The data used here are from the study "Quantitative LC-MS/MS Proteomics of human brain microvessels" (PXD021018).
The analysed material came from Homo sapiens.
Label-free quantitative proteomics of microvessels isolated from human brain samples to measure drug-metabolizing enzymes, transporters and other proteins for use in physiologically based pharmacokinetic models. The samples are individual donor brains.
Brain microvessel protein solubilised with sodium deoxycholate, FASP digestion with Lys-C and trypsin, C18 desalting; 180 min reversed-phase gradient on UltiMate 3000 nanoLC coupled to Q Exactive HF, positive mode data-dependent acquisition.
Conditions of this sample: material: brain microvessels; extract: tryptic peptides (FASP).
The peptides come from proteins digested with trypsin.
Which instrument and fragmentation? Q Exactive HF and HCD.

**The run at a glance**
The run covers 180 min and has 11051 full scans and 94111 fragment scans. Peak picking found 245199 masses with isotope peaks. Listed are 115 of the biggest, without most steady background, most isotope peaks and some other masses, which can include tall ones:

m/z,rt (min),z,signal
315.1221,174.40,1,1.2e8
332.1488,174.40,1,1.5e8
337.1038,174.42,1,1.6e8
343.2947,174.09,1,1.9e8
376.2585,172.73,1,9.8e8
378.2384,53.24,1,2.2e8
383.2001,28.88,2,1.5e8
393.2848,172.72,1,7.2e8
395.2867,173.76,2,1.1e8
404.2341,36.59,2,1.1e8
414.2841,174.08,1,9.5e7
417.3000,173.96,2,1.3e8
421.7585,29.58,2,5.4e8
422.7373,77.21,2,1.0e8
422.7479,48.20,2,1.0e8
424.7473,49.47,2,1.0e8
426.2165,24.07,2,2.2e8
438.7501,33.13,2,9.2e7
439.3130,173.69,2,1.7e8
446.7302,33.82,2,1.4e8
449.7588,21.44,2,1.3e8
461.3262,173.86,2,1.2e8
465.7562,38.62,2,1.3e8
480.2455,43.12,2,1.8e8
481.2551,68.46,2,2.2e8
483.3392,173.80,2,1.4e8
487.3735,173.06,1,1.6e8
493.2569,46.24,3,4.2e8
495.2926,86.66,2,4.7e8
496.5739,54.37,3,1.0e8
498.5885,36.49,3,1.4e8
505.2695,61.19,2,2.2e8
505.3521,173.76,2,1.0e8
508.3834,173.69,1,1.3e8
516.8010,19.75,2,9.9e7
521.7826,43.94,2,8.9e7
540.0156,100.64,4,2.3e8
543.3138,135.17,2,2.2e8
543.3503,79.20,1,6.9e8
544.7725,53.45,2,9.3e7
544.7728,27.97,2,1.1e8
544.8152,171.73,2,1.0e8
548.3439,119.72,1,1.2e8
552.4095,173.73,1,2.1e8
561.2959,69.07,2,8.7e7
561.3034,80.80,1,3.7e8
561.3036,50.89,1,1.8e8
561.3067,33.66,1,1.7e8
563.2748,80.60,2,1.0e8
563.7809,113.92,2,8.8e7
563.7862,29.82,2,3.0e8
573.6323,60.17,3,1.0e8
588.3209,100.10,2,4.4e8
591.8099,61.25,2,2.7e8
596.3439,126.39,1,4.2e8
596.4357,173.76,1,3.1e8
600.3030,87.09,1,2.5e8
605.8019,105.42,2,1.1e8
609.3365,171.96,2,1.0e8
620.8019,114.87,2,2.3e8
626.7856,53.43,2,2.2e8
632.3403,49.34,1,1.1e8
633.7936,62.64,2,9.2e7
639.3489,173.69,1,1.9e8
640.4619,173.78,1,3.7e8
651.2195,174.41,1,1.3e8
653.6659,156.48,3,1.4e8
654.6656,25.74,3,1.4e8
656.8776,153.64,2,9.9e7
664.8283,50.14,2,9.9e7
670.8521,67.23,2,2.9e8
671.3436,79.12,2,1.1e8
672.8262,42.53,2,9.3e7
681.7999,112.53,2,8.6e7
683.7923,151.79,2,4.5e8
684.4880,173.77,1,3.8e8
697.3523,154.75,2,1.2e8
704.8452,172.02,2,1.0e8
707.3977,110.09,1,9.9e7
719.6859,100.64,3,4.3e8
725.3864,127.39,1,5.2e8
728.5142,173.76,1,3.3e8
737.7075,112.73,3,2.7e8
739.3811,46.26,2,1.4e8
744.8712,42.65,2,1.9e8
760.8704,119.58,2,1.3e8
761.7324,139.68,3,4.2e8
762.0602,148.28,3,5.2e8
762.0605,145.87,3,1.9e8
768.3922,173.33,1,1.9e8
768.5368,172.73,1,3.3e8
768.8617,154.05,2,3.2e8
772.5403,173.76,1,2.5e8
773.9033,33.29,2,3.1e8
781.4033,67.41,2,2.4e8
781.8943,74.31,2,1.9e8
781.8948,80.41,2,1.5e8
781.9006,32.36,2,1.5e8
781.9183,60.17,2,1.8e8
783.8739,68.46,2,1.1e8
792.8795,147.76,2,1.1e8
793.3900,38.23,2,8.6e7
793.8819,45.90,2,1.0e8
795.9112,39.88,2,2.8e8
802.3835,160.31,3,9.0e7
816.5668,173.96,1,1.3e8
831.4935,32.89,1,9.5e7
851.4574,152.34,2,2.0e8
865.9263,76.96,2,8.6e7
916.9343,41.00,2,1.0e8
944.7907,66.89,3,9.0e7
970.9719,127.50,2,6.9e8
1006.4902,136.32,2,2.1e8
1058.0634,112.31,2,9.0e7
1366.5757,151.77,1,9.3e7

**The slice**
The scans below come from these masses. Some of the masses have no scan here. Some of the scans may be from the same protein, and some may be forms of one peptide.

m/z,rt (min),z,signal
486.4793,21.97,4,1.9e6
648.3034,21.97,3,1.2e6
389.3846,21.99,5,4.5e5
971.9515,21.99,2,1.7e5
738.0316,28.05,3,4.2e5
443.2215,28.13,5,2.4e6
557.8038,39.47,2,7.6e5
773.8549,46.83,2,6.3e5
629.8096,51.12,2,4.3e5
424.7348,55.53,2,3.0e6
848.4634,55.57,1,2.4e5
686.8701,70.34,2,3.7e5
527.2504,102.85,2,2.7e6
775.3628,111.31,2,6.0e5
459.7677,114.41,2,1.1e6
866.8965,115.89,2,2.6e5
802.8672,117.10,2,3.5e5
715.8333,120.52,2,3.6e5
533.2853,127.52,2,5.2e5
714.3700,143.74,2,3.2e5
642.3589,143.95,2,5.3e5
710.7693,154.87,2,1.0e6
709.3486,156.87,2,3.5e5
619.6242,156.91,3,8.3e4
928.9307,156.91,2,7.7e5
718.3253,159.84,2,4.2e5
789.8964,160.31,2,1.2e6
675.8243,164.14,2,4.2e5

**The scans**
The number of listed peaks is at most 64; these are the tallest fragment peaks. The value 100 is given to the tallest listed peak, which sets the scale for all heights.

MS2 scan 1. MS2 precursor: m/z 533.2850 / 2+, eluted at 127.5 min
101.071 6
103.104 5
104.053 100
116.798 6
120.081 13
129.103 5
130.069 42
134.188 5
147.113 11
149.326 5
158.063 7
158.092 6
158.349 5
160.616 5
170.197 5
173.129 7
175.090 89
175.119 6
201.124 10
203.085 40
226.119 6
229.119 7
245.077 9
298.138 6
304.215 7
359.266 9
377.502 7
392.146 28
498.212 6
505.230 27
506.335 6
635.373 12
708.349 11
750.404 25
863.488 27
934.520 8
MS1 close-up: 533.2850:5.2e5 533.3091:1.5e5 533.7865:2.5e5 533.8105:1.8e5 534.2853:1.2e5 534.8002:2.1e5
What each peak is:
y_1 147.113
y_3 359.266
y_4 506.335
y_5 635.373
y_6 750.404
y_7 863.488
y_8 934.520
b_2 203.085
y_1-H2O 129.103
a_2 175.090
int. LD-CO 201.124
int. LD 229.119
int. DE 245.077
int. DEF 392.146
int. LDEF 505.230
immonium M 104.053
immonium F 120.081
First choice: MALDEFLVK 99%

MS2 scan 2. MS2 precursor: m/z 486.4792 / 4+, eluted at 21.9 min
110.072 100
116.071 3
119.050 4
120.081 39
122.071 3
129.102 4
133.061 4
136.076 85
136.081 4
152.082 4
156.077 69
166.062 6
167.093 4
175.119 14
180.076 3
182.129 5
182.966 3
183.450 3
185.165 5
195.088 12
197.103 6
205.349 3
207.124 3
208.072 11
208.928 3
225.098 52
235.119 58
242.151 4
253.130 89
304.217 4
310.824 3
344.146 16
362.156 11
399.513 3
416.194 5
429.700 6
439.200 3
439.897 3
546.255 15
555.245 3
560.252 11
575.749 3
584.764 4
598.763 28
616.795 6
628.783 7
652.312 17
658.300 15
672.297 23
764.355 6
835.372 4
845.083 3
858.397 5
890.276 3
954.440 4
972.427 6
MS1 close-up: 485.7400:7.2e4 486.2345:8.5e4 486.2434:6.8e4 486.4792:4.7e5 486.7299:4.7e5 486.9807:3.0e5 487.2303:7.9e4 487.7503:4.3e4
What each peak is:
y_1 156.077
y_2 253.130
y_3 416.194
b_2 225.098
b_3 362.156
b_10^2+ 598.763
b_10^3+ 399.513
b_11^2+ 672.297
b_13^2+ 764.355
y_2-H2O 235.119
b_3-H2O 344.146
a_2 197.103
int. HG-CO 167.093
int. HG 195.088
immonium H 110.072
immonium F 120.081
immonium Y 136.076
First choice: SHHGEHERPEFIAYPH 90%

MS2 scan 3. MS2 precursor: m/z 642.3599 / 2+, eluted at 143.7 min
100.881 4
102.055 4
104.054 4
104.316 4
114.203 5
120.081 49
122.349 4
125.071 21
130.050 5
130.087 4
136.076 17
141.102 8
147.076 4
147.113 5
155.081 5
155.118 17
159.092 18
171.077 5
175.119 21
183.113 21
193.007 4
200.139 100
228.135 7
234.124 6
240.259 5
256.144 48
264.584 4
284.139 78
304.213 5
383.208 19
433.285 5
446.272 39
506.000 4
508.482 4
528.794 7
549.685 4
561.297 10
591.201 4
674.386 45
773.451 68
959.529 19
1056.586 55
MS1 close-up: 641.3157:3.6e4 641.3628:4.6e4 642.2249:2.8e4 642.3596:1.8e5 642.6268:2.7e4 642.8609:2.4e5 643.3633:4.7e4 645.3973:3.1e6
What each peak is:
y_1 175.119
y_4 446.272
y_5 561.297
y_6 674.386
y_7 773.451
y_8 959.529
y_9 1056.586
y_9^2+ 528.794
b_2 228.135
a_2 200.139
int. PW-CO 256.144
int. PW 284.139
int. PWV 383.208
immonium W 159.092
First choice: NIPWVLDSAIR 99%

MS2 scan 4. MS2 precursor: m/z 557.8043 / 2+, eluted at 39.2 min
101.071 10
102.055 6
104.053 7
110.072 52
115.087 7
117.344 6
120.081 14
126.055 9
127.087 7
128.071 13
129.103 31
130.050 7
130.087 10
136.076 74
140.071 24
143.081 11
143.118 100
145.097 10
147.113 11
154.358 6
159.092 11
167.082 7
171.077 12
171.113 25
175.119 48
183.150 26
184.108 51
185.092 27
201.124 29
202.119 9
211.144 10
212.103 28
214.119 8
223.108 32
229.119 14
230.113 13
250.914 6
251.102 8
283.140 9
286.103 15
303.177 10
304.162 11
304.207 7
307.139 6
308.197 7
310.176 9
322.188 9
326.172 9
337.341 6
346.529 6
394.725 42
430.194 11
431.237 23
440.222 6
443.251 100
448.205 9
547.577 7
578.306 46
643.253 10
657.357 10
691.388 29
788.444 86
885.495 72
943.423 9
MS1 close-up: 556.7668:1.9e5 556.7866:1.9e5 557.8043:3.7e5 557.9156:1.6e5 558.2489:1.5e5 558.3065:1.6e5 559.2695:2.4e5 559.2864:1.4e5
What each peak is:
y_1 175.119
y_3 303.177
y_4 431.237
y_5 578.306
y_6 691.388
y_7 788.444
y_7^2+ 394.725
y_8 885.495
y_8^2+ 443.251
b_2 230.113
b_2-H2O 212.103
a_1 101.071
a_2 202.119
int. PPL 308.197
immonium F 120.081
First choice: QTPPLFQAGR 99%

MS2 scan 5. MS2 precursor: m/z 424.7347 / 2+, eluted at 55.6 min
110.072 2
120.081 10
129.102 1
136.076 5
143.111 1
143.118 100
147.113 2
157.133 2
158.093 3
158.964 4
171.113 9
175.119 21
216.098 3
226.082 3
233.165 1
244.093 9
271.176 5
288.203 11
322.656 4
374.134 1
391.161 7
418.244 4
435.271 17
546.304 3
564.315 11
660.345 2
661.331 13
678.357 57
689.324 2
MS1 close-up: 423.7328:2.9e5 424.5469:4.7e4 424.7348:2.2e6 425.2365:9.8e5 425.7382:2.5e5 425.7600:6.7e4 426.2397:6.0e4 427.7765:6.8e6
What each peak is:
y_1 175.119
y_2 288.203
y_3 435.271
y_4 564.315
y_5 678.357
b_2 171.113
y_1-NH3 158.093
y_2-NH3 271.176
y_3-NH3 418.244
y_4-H2O 546.304
y_5-H2O 660.345
y_5-NH3 661.331
a_2 143.118
int. NE-CO 216.098
int. NE-H2O 226.082
int. NE 244.093
int. NEF 391.161
immonium F 120.081
First choice: GINEFLR 99%

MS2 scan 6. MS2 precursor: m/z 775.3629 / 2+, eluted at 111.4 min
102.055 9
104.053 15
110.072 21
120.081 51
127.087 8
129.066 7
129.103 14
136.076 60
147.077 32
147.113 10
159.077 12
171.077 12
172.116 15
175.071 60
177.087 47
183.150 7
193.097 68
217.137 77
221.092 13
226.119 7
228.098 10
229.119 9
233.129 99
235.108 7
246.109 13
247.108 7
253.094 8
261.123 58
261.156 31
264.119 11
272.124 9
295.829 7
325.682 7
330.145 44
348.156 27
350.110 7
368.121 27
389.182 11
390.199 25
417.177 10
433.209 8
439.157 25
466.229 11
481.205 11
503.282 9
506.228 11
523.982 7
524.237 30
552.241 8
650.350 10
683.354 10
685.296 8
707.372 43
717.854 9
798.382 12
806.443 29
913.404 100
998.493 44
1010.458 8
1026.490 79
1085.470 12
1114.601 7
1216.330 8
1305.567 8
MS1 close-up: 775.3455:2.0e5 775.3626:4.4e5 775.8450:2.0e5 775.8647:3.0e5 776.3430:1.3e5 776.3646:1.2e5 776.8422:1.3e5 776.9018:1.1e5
What each peak is:
y_2 177.087
y_3 264.119
y_5 524.237
b_2 229.119
b_6 683.354
b_7 798.382
b_8 913.404
b_9 1026.490
y_2-H2O 159.077
y_3-H2O 246.109
y_5-H2O 506.228
a_9 998.493
int. PYS-H2O 330.145
int. PYS 348.156
int. HDD 368.121
int. DFVA 433.209
int. AHDD 439.157
int. HDDI 481.205
immonium H 110.072
immonium F 120.081
immonium Y 136.076
First choice: IDFVAHDDIPYSSA 99%

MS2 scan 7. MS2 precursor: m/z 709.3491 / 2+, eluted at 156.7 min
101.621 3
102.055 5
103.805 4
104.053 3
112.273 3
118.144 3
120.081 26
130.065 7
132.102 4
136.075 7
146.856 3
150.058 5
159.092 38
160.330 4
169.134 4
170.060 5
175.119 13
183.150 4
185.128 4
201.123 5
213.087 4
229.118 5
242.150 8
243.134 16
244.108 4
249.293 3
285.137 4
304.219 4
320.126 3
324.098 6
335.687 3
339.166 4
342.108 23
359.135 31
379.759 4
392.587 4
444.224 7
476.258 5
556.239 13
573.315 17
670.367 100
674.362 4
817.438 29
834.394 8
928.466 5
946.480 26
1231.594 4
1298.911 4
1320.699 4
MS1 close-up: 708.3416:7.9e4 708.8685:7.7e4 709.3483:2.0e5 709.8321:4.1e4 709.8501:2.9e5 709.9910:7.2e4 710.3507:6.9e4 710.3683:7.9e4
What each peak is:
y_1 175.119
y_4 476.258
y_5 573.315
y_6 670.367
y_6^2+ 335.687
y_7 817.438
y_8 946.480
b_2 244.108
b_3 359.135
y_8-H2O 928.466
int. DI-CO 201.123
int. DI 229.118
int. IE 243.134
immonium E 102.055
immonium F 120.081
immonium W 159.092
First choice: WGDIEFPPPFGR 99%

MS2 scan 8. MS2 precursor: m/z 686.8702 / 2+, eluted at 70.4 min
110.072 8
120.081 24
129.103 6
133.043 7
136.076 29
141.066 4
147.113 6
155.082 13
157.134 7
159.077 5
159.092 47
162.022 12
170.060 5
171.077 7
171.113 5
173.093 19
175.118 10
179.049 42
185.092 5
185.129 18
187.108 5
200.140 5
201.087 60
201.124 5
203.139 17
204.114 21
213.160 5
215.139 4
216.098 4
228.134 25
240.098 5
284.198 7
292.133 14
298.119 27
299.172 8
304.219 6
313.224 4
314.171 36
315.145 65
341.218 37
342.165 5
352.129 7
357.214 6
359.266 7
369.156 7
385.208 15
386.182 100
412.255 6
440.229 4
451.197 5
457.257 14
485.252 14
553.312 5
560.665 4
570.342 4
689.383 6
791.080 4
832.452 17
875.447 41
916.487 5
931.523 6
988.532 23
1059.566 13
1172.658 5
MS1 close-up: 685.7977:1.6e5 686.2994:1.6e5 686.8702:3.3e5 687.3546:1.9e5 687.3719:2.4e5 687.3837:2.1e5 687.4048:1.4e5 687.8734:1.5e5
What each peak is:
y_1 147.113
y_3 359.266
y_6 689.383
y_8 875.447
y_9 988.532
y_10 1059.566
y_11 1172.658
b_2 201.087
b_3 314.171
b_4 385.208
y_1-H2O 129.103
a_2 173.093
a_4 357.214
First choice: AELALGENSEVLK 99%

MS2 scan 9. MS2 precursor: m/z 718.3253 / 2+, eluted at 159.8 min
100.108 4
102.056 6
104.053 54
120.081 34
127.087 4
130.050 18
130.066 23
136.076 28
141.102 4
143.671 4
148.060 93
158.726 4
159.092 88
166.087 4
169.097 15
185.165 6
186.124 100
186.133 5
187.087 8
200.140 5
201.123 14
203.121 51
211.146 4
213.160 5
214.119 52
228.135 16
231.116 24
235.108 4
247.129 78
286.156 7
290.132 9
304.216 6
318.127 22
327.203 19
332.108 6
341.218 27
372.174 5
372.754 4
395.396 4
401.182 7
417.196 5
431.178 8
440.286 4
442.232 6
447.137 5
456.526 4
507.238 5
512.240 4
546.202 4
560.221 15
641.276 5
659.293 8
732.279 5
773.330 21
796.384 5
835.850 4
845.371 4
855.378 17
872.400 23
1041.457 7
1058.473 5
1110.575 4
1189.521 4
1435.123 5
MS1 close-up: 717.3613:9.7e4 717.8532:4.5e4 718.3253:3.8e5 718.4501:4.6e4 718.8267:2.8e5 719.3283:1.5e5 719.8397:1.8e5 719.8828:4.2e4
What each peak is:
y_1 148.060
y_2 247.129
b_2 214.119
b_3 327.203
b_4 442.232
b_7 773.330
b_8 872.400
b_9 1058.473
b_10 1189.521
y_1-H2O 130.050
b_5-NH3 512.240
b_6-NH3 641.276
b_8-NH3 855.378
b_9-NH3 1041.457
a_2 186.124
int. VL-CO 185.165
int. MV-CO 203.121
int. VL 213.160
int. MV 231.116
int. VW 286.156
int. WM-CO 290.132
int. WM 318.127
int. DSE 332.108
int. DVW 401.182
int. VWM 417.196
int. SEDV 431.178
int. DSED 447.137
immonium E 102.056
immonium M 104.053
immonium W 159.092
First choice: NVLDSEDVWMVE 99%

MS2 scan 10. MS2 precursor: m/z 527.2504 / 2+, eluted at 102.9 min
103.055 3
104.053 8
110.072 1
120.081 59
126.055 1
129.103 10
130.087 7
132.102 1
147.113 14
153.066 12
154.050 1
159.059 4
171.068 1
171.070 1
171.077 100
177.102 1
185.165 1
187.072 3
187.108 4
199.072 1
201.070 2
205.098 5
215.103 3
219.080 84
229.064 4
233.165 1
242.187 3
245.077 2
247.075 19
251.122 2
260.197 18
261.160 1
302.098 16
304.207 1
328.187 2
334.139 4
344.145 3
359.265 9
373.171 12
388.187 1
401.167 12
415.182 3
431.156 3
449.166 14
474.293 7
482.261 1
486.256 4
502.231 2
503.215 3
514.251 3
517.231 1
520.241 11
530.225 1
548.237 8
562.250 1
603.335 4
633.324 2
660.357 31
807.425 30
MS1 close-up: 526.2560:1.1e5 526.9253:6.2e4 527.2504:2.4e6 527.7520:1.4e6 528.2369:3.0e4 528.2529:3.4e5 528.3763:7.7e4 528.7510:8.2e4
What each peak is:
y_1 147.113
y_2 260.197
y_3 359.265
y_4 474.293
y_5 603.335
y_6 660.357
y_7 807.425
b_2 247.075
y_1-H2O 129.103
y_1-NH3 130.087
y_2-H2O 242.187
b_2-H2O 229.064
a_2 219.080
int. FG-CO 177.102
int. GE 187.072
int. DV-CO 187.108
int. FG 205.098
int. DV 215.103
int. ED 245.077
int. GED 302.098
int. DVL 328.187
int. FGE 334.139
int. EDV 344.145
int. GEDV 401.167
int. FGED 449.166
immonium M 104.053
immonium F 120.081
First choice: DMFGEDVLK 99%

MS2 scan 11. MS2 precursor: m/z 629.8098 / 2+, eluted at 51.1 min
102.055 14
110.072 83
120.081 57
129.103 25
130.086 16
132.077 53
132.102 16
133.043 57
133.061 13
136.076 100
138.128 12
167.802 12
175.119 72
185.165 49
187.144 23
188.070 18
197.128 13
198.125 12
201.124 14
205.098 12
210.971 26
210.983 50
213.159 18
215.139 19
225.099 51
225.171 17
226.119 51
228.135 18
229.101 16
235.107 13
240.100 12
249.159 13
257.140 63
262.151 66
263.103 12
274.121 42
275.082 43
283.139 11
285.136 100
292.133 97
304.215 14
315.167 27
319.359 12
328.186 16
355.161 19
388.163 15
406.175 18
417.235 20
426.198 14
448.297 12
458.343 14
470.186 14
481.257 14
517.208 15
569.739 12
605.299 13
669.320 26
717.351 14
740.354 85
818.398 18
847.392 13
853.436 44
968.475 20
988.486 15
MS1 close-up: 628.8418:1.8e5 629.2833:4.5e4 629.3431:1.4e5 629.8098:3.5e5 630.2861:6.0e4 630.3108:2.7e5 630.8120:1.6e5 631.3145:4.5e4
What each peak is:
y_1 132.102
y_2 292.133
y_3 406.175
y_7 847.392
b_3 315.167
b_6 669.320
b_7 740.354
b_8 853.436
y_2-H2O 274.121
y_3-H2O 388.163
immonium E 102.055
immonium C(cam) 133.043
First choice: KADPQEAINC(+57.02)L 99%

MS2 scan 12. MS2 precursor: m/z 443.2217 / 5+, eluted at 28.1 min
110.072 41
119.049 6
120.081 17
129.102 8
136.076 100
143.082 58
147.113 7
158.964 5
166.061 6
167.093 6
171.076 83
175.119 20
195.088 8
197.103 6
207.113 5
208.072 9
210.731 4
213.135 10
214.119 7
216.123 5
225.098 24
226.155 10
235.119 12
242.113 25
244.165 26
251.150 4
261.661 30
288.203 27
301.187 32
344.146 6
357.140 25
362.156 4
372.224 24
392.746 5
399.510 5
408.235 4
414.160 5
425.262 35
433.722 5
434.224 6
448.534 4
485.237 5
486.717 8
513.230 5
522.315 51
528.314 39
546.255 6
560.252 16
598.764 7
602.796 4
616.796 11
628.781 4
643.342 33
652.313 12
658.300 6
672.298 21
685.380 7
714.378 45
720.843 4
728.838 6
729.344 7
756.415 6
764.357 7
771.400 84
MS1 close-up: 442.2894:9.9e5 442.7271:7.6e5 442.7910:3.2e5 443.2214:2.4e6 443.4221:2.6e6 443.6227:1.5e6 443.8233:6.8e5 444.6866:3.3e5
Against scan 2, this peptide measures about 269.18 Da heavier. Shared peaks include that scan's b_2, b_3, b_10^2+, b_10^3+, b_11^2+ and b_13^2+. Moved by the same mass: that scan's y_1 to 425.262 (y_3 here), y_2 to 522.315 (y_4 here), y_3 to 685.380 (y_5 here).
What each peak is:
y_1 175.119
y_2 288.203
y_3 425.262
y_3^2+ 213.135
y_4 522.315
y_4^2+ 261.661
y_5 685.380
y_6 756.415
b_2 225.098
b_3 362.156
b_10^2+ 598.764
b_10^3+ 399.510
b_11^2+ 672.298
b_11^3+ 448.534
b_12^2+ 728.838
b_13^2+ 764.357
y_3-NH3 408.235
b_3-H2O 344.146
a_2 197.103
immonium H 110.072
immonium F 120.081
immonium Y 136.076
b_12^2+ M+1 729.344
First choice: SHHGEHERPEFIAYPHLR 99%

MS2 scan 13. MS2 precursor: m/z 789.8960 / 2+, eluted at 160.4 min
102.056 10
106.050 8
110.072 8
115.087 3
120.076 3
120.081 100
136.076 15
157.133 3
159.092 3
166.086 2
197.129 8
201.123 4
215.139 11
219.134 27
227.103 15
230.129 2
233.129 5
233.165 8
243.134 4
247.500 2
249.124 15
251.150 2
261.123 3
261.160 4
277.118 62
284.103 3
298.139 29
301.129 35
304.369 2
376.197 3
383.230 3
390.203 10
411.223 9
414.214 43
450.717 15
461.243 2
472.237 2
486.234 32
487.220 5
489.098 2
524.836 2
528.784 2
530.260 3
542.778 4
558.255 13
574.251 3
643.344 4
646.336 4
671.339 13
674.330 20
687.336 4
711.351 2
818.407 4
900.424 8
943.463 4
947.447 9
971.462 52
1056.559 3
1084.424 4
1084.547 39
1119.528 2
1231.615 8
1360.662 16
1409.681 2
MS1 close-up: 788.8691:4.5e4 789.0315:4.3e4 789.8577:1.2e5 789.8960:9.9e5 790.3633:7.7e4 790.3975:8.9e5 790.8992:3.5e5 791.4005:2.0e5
What each peak is:
y_1 106.050
y_2 219.134
b_2 301.129
b_3 414.214
b_5 674.330
b_7 900.424
b_7^2+ 450.717
b_8 971.462
b_8^2+ 486.234
b_9 1084.547
b_9^2+ 542.778
b_10 1231.615
b_11 1360.662
y_2-H2O 201.123
a_5 646.336
a_8 943.463
int. EI-CO 215.139
int. PE 227.103
int. PY-CO 233.129
int. IF-CO 233.165
int. EI 243.134
int. FE-CO 249.124
int. HL 251.150
int. PY 261.123
int. IF 261.160
int. FE 277.118
int. PEA 298.139
int. IFE 390.203
int. PEAI 411.223
int. EAIF 461.243
int. PYPE 487.220
int. PYPEA 558.255
int. PYPEAI 671.339
int. PEAIFE 687.336
immonium E 102.056
immonium H 110.072
immonium F 120.081
immonium Y 136.076
First choice: YHLPYPEAIFEIS 99%

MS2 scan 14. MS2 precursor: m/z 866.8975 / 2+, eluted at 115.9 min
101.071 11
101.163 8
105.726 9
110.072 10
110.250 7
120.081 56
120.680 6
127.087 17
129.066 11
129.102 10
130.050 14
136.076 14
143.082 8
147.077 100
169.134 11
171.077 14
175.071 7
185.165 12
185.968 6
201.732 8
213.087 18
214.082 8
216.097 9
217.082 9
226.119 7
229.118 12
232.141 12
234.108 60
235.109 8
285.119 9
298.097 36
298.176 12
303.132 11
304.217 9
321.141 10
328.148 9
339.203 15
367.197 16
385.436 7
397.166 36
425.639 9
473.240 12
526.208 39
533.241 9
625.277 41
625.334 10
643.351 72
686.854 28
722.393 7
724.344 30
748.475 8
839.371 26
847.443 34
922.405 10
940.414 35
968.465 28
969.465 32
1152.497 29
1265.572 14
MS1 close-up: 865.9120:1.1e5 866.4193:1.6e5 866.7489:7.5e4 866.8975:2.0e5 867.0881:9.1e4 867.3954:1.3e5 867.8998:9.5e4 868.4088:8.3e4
What each peak is:
y_1 147.077
y_2 234.108
y_3 321.141
b_2 298.097
b_3 397.166
b_4 526.208
b_5 625.277
b_6 724.344
b_7 839.371
b_8 940.414
b_10 1152.497
b_11 1265.572
y_1-H2O 129.066
y_1-NH3 130.050
y_2-H2O 216.097
y_2-NH3 217.082
y_3-H2O 303.132
b_8-H2O 922.405
int. SS 175.071
int. PD 213.087
int. VE 229.118
int. FS 235.109
int. PDIF 473.240
immonium Q 101.071
immonium H 110.072
immonium F 120.081
First choice: C(+57.02)HVEVVDTPDIFSSQ 99%

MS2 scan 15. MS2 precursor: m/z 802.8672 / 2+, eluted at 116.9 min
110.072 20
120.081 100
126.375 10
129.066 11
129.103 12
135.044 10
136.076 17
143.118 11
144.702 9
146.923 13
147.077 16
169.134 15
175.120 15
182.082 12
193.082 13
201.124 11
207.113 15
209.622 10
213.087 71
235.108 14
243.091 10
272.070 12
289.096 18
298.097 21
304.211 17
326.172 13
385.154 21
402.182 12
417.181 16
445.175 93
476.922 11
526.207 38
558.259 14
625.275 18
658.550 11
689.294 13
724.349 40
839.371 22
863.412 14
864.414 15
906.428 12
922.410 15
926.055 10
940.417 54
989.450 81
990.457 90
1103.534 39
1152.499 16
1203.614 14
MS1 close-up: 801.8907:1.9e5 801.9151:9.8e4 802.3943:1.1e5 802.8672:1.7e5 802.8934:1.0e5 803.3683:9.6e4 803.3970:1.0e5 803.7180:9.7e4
Relative to scan 14, this peptide measures about 128.06 Da lighter. The peaks in common include scan 14's b_2, b_4, b_5, b_6, b_7, b_8 and b_10. Moved by the same mass: scan 14's y_3 to 193.082 (y_2 here).
What each peak is:
y_2 193.082
b_2 298.097
b_4 526.207
b_5 625.275
b_6 724.349
b_7 839.371
b_8 940.417
b_10 1152.499
b_8-H2O 922.410
int. PDI 326.172
immonium H 110.072
immonium F 120.081
First choice: C(+57.02)HVEVVDTPDIFSS 99%

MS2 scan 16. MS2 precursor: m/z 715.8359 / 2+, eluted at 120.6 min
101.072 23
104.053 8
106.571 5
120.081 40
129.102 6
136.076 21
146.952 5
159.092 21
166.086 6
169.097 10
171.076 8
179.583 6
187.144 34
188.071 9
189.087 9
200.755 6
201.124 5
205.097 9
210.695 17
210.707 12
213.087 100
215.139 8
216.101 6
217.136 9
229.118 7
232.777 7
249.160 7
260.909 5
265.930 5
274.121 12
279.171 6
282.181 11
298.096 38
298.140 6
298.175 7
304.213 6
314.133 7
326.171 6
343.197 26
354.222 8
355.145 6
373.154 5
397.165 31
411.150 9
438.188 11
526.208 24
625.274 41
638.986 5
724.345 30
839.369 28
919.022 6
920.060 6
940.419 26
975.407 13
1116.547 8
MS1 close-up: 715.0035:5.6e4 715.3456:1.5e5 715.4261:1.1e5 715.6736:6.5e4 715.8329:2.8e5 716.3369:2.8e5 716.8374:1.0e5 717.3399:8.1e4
Compared with scan 15, the neutral mass is about 174.06 Da lighter. The peaks in common include scan 15's b_2, b_4, b_5, b_6, b_7 and b_8.
What each peak is:
y_1 166.086
y_2 279.171
b_2 298.096
b_3 397.165
b_4 526.208
b_5 625.274
b_6 724.345
b_7 839.369
b_8 940.419
int. DTP 314.133
int. PDI 326.171
immonium F 120.081
First choice: C(+57.02)HVEVVDTPDIF 99%

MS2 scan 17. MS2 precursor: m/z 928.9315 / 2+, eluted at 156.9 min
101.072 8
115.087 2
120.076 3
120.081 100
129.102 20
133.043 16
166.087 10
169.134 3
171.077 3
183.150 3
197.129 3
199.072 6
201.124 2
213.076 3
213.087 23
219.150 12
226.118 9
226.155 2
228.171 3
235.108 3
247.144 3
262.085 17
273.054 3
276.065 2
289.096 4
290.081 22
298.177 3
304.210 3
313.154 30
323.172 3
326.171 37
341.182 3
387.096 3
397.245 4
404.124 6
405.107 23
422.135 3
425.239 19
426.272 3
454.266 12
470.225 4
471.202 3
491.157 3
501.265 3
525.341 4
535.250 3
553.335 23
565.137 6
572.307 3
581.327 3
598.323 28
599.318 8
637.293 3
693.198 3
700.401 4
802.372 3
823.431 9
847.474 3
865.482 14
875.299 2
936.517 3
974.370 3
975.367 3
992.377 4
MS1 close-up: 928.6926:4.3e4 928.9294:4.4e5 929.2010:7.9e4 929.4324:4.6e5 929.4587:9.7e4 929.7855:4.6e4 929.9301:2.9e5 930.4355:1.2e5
What each peak is:
y_1 166.087
y_2 313.154
y_7 865.482
b_2 290.081
b_3 405.107
b_4 565.137
b_5 693.198
b_8 992.377
y_7-H2O 847.474
b_3-H2O 387.096
b_7-H2O 875.299
b_8-H2O 974.370
a_1 133.043
a_2 262.085
int. SL 201.124
int. PD 213.087
int. VF-CO 219.150
int. KP 226.155
int. VK 228.171
int. VF 247.144
int. DC(+57.02) 276.065
int. C(+57.02)Q 289.096
int. PDI 326.171
int. KPD 341.182
int. DC(+57.02)Q 404.124
int. PDIV 425.239
int. KPDI 454.266
int. DC(+57.02)QS 491.157
int. PDIVF 572.307
immonium Q 101.072
immonium F 120.081
b_8-H2O M+1 975.367
First choice: C(+57.02)EDC(+57.02)QSLVKPDIVFF 99%

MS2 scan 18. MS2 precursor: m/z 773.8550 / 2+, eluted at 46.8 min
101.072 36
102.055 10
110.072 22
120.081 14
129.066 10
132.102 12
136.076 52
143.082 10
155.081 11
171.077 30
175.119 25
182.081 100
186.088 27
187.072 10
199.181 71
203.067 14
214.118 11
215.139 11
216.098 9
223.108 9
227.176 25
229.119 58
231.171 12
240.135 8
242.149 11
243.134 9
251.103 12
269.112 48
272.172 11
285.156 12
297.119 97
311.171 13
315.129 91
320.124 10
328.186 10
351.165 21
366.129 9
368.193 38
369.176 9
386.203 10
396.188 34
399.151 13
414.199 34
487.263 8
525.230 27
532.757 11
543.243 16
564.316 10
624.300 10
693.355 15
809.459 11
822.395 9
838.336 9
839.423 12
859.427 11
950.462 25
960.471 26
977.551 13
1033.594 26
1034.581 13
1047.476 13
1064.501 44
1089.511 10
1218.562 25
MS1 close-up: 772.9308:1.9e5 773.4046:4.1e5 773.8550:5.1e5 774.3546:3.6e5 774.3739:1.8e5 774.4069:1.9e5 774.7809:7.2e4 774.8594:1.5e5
What each peak is:
y_1 182.081
y_2 269.112
b_2 227.176
b_5 564.316
b_6 693.355
b_7 822.395
b_8 950.462
b_9 1064.501
b_9^2+ 532.757
y_2-H2O 251.103
y_3-H2O 366.129
b_9-NH3 1047.476
a_2 199.181
immonium Q 101.072
immonium E 102.055
immonium H 110.072
immonium Y 136.076
First choice: LLEAHEEQNVDSY 99%

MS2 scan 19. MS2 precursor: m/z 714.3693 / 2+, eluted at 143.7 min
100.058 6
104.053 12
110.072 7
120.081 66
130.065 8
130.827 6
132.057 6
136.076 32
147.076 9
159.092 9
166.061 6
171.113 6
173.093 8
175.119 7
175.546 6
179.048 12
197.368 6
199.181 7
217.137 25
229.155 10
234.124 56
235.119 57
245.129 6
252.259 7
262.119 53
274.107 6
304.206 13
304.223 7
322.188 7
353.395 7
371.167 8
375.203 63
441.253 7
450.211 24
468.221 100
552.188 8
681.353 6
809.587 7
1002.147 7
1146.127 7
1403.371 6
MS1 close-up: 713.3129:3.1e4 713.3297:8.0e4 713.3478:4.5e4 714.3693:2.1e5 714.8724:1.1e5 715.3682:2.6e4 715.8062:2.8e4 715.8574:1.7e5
What each peak is:
y_1 147.076
y_3 371.167
y_4 468.221
b_2 262.119
b_3 375.203
y_4-H2O 450.211
a_2 234.124
int. PH 235.119
int. PF 245.129
int. PFVP 441.253
immonium H 110.072
immonium F 120.081
First choice: NFLIEPFVPHSQ 55%

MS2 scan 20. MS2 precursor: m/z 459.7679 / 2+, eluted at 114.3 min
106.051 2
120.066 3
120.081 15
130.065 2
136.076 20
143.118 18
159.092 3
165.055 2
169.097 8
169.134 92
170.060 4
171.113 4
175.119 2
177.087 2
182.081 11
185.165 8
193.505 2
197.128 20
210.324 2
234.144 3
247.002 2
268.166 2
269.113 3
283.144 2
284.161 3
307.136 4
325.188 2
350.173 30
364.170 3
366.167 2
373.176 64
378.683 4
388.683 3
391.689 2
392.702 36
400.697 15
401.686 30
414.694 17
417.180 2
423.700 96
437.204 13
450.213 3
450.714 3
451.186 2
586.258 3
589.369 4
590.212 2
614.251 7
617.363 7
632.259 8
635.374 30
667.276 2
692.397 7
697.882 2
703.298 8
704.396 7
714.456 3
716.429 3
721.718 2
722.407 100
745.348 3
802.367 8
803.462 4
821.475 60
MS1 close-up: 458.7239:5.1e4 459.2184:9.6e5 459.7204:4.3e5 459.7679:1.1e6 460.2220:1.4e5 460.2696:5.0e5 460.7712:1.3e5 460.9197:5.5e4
What each peak is:
y_5 635.374
y_6 722.407
y_7 821.475
b_2 197.128
b_3 284.161
y_5-H2O 617.363
y_6-H2O 704.396
y_7-H2O 803.462
a_2 169.134
immonium F 120.081
First choice: PVSFEVIK 70%

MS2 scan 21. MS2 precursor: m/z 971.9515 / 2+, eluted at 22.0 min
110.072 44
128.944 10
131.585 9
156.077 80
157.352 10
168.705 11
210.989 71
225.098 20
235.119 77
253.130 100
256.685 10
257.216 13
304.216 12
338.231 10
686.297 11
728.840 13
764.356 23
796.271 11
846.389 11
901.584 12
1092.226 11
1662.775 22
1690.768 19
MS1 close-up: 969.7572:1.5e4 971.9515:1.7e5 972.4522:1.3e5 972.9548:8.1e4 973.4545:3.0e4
The same neutral mass as scan 2, in a different charge state and at about the same time. The peaks in common include that scan's b_2, b_13^2+, y_1 and y_2.
What each peak is:
y_1 156.077
y_2 253.130
b_2 225.098
b_12^2+ 728.840
b_13^2+ 764.356
b_14 1690.768
y_2-H2O 235.119
a_14 1662.775
immonium H 110.072
First choice: SHHGEHERPEFIAYPH 90%

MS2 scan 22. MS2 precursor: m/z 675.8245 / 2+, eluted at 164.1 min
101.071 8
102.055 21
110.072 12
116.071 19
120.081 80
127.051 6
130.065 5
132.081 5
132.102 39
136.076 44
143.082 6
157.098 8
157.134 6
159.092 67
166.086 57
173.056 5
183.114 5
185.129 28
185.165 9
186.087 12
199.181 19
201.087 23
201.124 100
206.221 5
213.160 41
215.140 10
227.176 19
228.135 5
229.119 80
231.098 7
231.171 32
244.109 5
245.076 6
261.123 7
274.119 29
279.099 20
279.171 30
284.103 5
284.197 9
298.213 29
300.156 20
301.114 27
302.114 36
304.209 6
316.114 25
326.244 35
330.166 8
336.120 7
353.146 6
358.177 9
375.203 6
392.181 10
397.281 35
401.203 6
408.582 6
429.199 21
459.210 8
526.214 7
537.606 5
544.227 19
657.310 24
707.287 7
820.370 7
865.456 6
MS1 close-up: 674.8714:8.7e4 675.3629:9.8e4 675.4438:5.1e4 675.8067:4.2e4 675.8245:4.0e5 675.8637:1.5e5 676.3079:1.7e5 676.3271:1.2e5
What each peak is:
y_1 132.102
y_2 231.171
b_2 229.119
b_3 300.156
b_4 429.199
b_5 544.227
b_6 657.310
b_7 820.370
y_2-H2O 213.160
b_5-H2O 526.214
a_2 201.124
a_4 401.203
int. DGQ 301.114
int. AED 316.114
int. YDG 336.120
int. DLY 392.181
immonium Q 101.071
immonium E 102.055
immonium Y 136.076
First choice: DLAEDLYDGQVL 99%

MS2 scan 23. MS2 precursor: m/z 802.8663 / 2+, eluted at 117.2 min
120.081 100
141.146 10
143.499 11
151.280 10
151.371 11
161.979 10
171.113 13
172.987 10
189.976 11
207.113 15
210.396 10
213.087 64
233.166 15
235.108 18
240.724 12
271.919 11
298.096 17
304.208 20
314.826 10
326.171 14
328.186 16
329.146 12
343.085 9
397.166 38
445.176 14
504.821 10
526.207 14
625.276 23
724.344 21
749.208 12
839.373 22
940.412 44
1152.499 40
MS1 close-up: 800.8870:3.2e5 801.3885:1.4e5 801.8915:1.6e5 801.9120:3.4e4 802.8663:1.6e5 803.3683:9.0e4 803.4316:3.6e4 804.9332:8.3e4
The same precursor as scan 15 and at about the same time. The peaks in common include scan 15's b_2, b_4, b_5, b_6, b_7, b_8 and b_10.
What each peak is:
b_2 298.096
b_3 397.166
b_4 526.207
b_5 625.276
b_6 724.344
b_7 839.373
b_8 940.412
b_10 1152.499
int. FS-CO 207.113
int. PD 213.087
int. FS 235.108
int. PDI 326.171
int. VEV 328.186
immonium F 120.081
First choice: C(+57.02)HVEVVDTPDIFSS 99%

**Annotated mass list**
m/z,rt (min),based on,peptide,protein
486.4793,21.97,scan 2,SHHGEHERPEFIAYPH,COX6A1
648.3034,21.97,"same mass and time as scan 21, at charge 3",SHHGEHERPEFIAYPH,COX6A1
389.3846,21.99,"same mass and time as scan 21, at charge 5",SHHGEHERPEFIAYPH,COX6A1
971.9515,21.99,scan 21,SHHGEHERPEFIAYPH,COX6A1
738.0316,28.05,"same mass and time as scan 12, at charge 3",SHHGEHERPEFIAYPHLR,COX6A1
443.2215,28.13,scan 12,SHHGEHERPEFIAYPHLR,COX6A1
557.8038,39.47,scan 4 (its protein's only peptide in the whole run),QTPPLFQAGR,METRN (rests on one peptide)
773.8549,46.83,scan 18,LLEAHEEQNVDSY,NAPA
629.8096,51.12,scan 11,KADPQEAINC(+57.02)L,NAPA (or a close relative)
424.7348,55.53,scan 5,GINEFLR,PDIA6
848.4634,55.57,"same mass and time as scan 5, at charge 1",GINEFLR,PDIA6
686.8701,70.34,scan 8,AELALGENSEVLK,GOT2
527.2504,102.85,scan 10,DMFGEDVLK,GIMAP1
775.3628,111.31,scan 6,IDFVAHDDIPYSSA,PCYT1A (or a close relative)
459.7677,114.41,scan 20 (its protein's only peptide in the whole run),PVSFEVIK (uncertain),"STAU2, if the peptide is right (rests on one peptide)"
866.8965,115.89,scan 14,C(+57.02)HVEVVDTPDIFSSQ,GIMAP1
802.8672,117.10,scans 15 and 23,C(+57.02)HVEVVDTPDIFSS,GIMAP1
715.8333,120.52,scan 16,C(+57.02)HVEVVDTPDIF,GIMAP1
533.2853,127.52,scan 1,MALDEFLVK,MACF1 (or a close relative)
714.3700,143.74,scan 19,NFLIEPFVPHSQ (uncertain),"ACLY, if the peptide is right"
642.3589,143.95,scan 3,NIPWVLDSAIR,VPS4A (or a close relative)
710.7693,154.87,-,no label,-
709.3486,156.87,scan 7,WGDIEFPPPFGR,ACLY
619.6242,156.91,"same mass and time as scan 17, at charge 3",C(+57.02)EDC(+57.02)QSLVKPDIVFF,SIRT2
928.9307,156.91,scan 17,C(+57.02)EDC(+57.02)QSLVKPDIVFF,SIRT2
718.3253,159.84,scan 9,NVLDSEDVWMVE,PDIA6
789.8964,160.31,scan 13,YHLPYPEAIFEIS,SIRT2
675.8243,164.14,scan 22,DLAEDLYDGQVL,PARVA

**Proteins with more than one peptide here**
- Scans 2, 12 and 21: 2 peptides of Cytochrome c oxidase subunit 6A1, mitochondrial (COX6A1, P12074). These scans cover residues 61-78 of its 109 residues.
- Scans 5 and 9: 2 peptides of Protein disulfide-isomerase A6 (PDIA6, Q15084). These scans cover residues 173-184 and 380-386 of its 440 residues.
- Scans 10, 14, 15, 16 and 23: 4 peptides of GTPase IMAP family member 1 (GIMAP1, Q8WWP7). These scans cover residues 76-90 and 137-145 of its 306 residues.
- Scans 11 and 18: 2 peptides of Alpha-soluble NSF attachment protein (NAPA, P54920). These scans cover residues 94-104 and 247-259 of its 295 residues. 1 of the peptides could also come from a close relative.
- Scans 13 and 17: 2 peptides of NAD-dependent protein deacetylase sirtuin-2 (SIRT2, Q8IXJ6). These scans cover residues 110-122 and 221-235 of its 389 residues.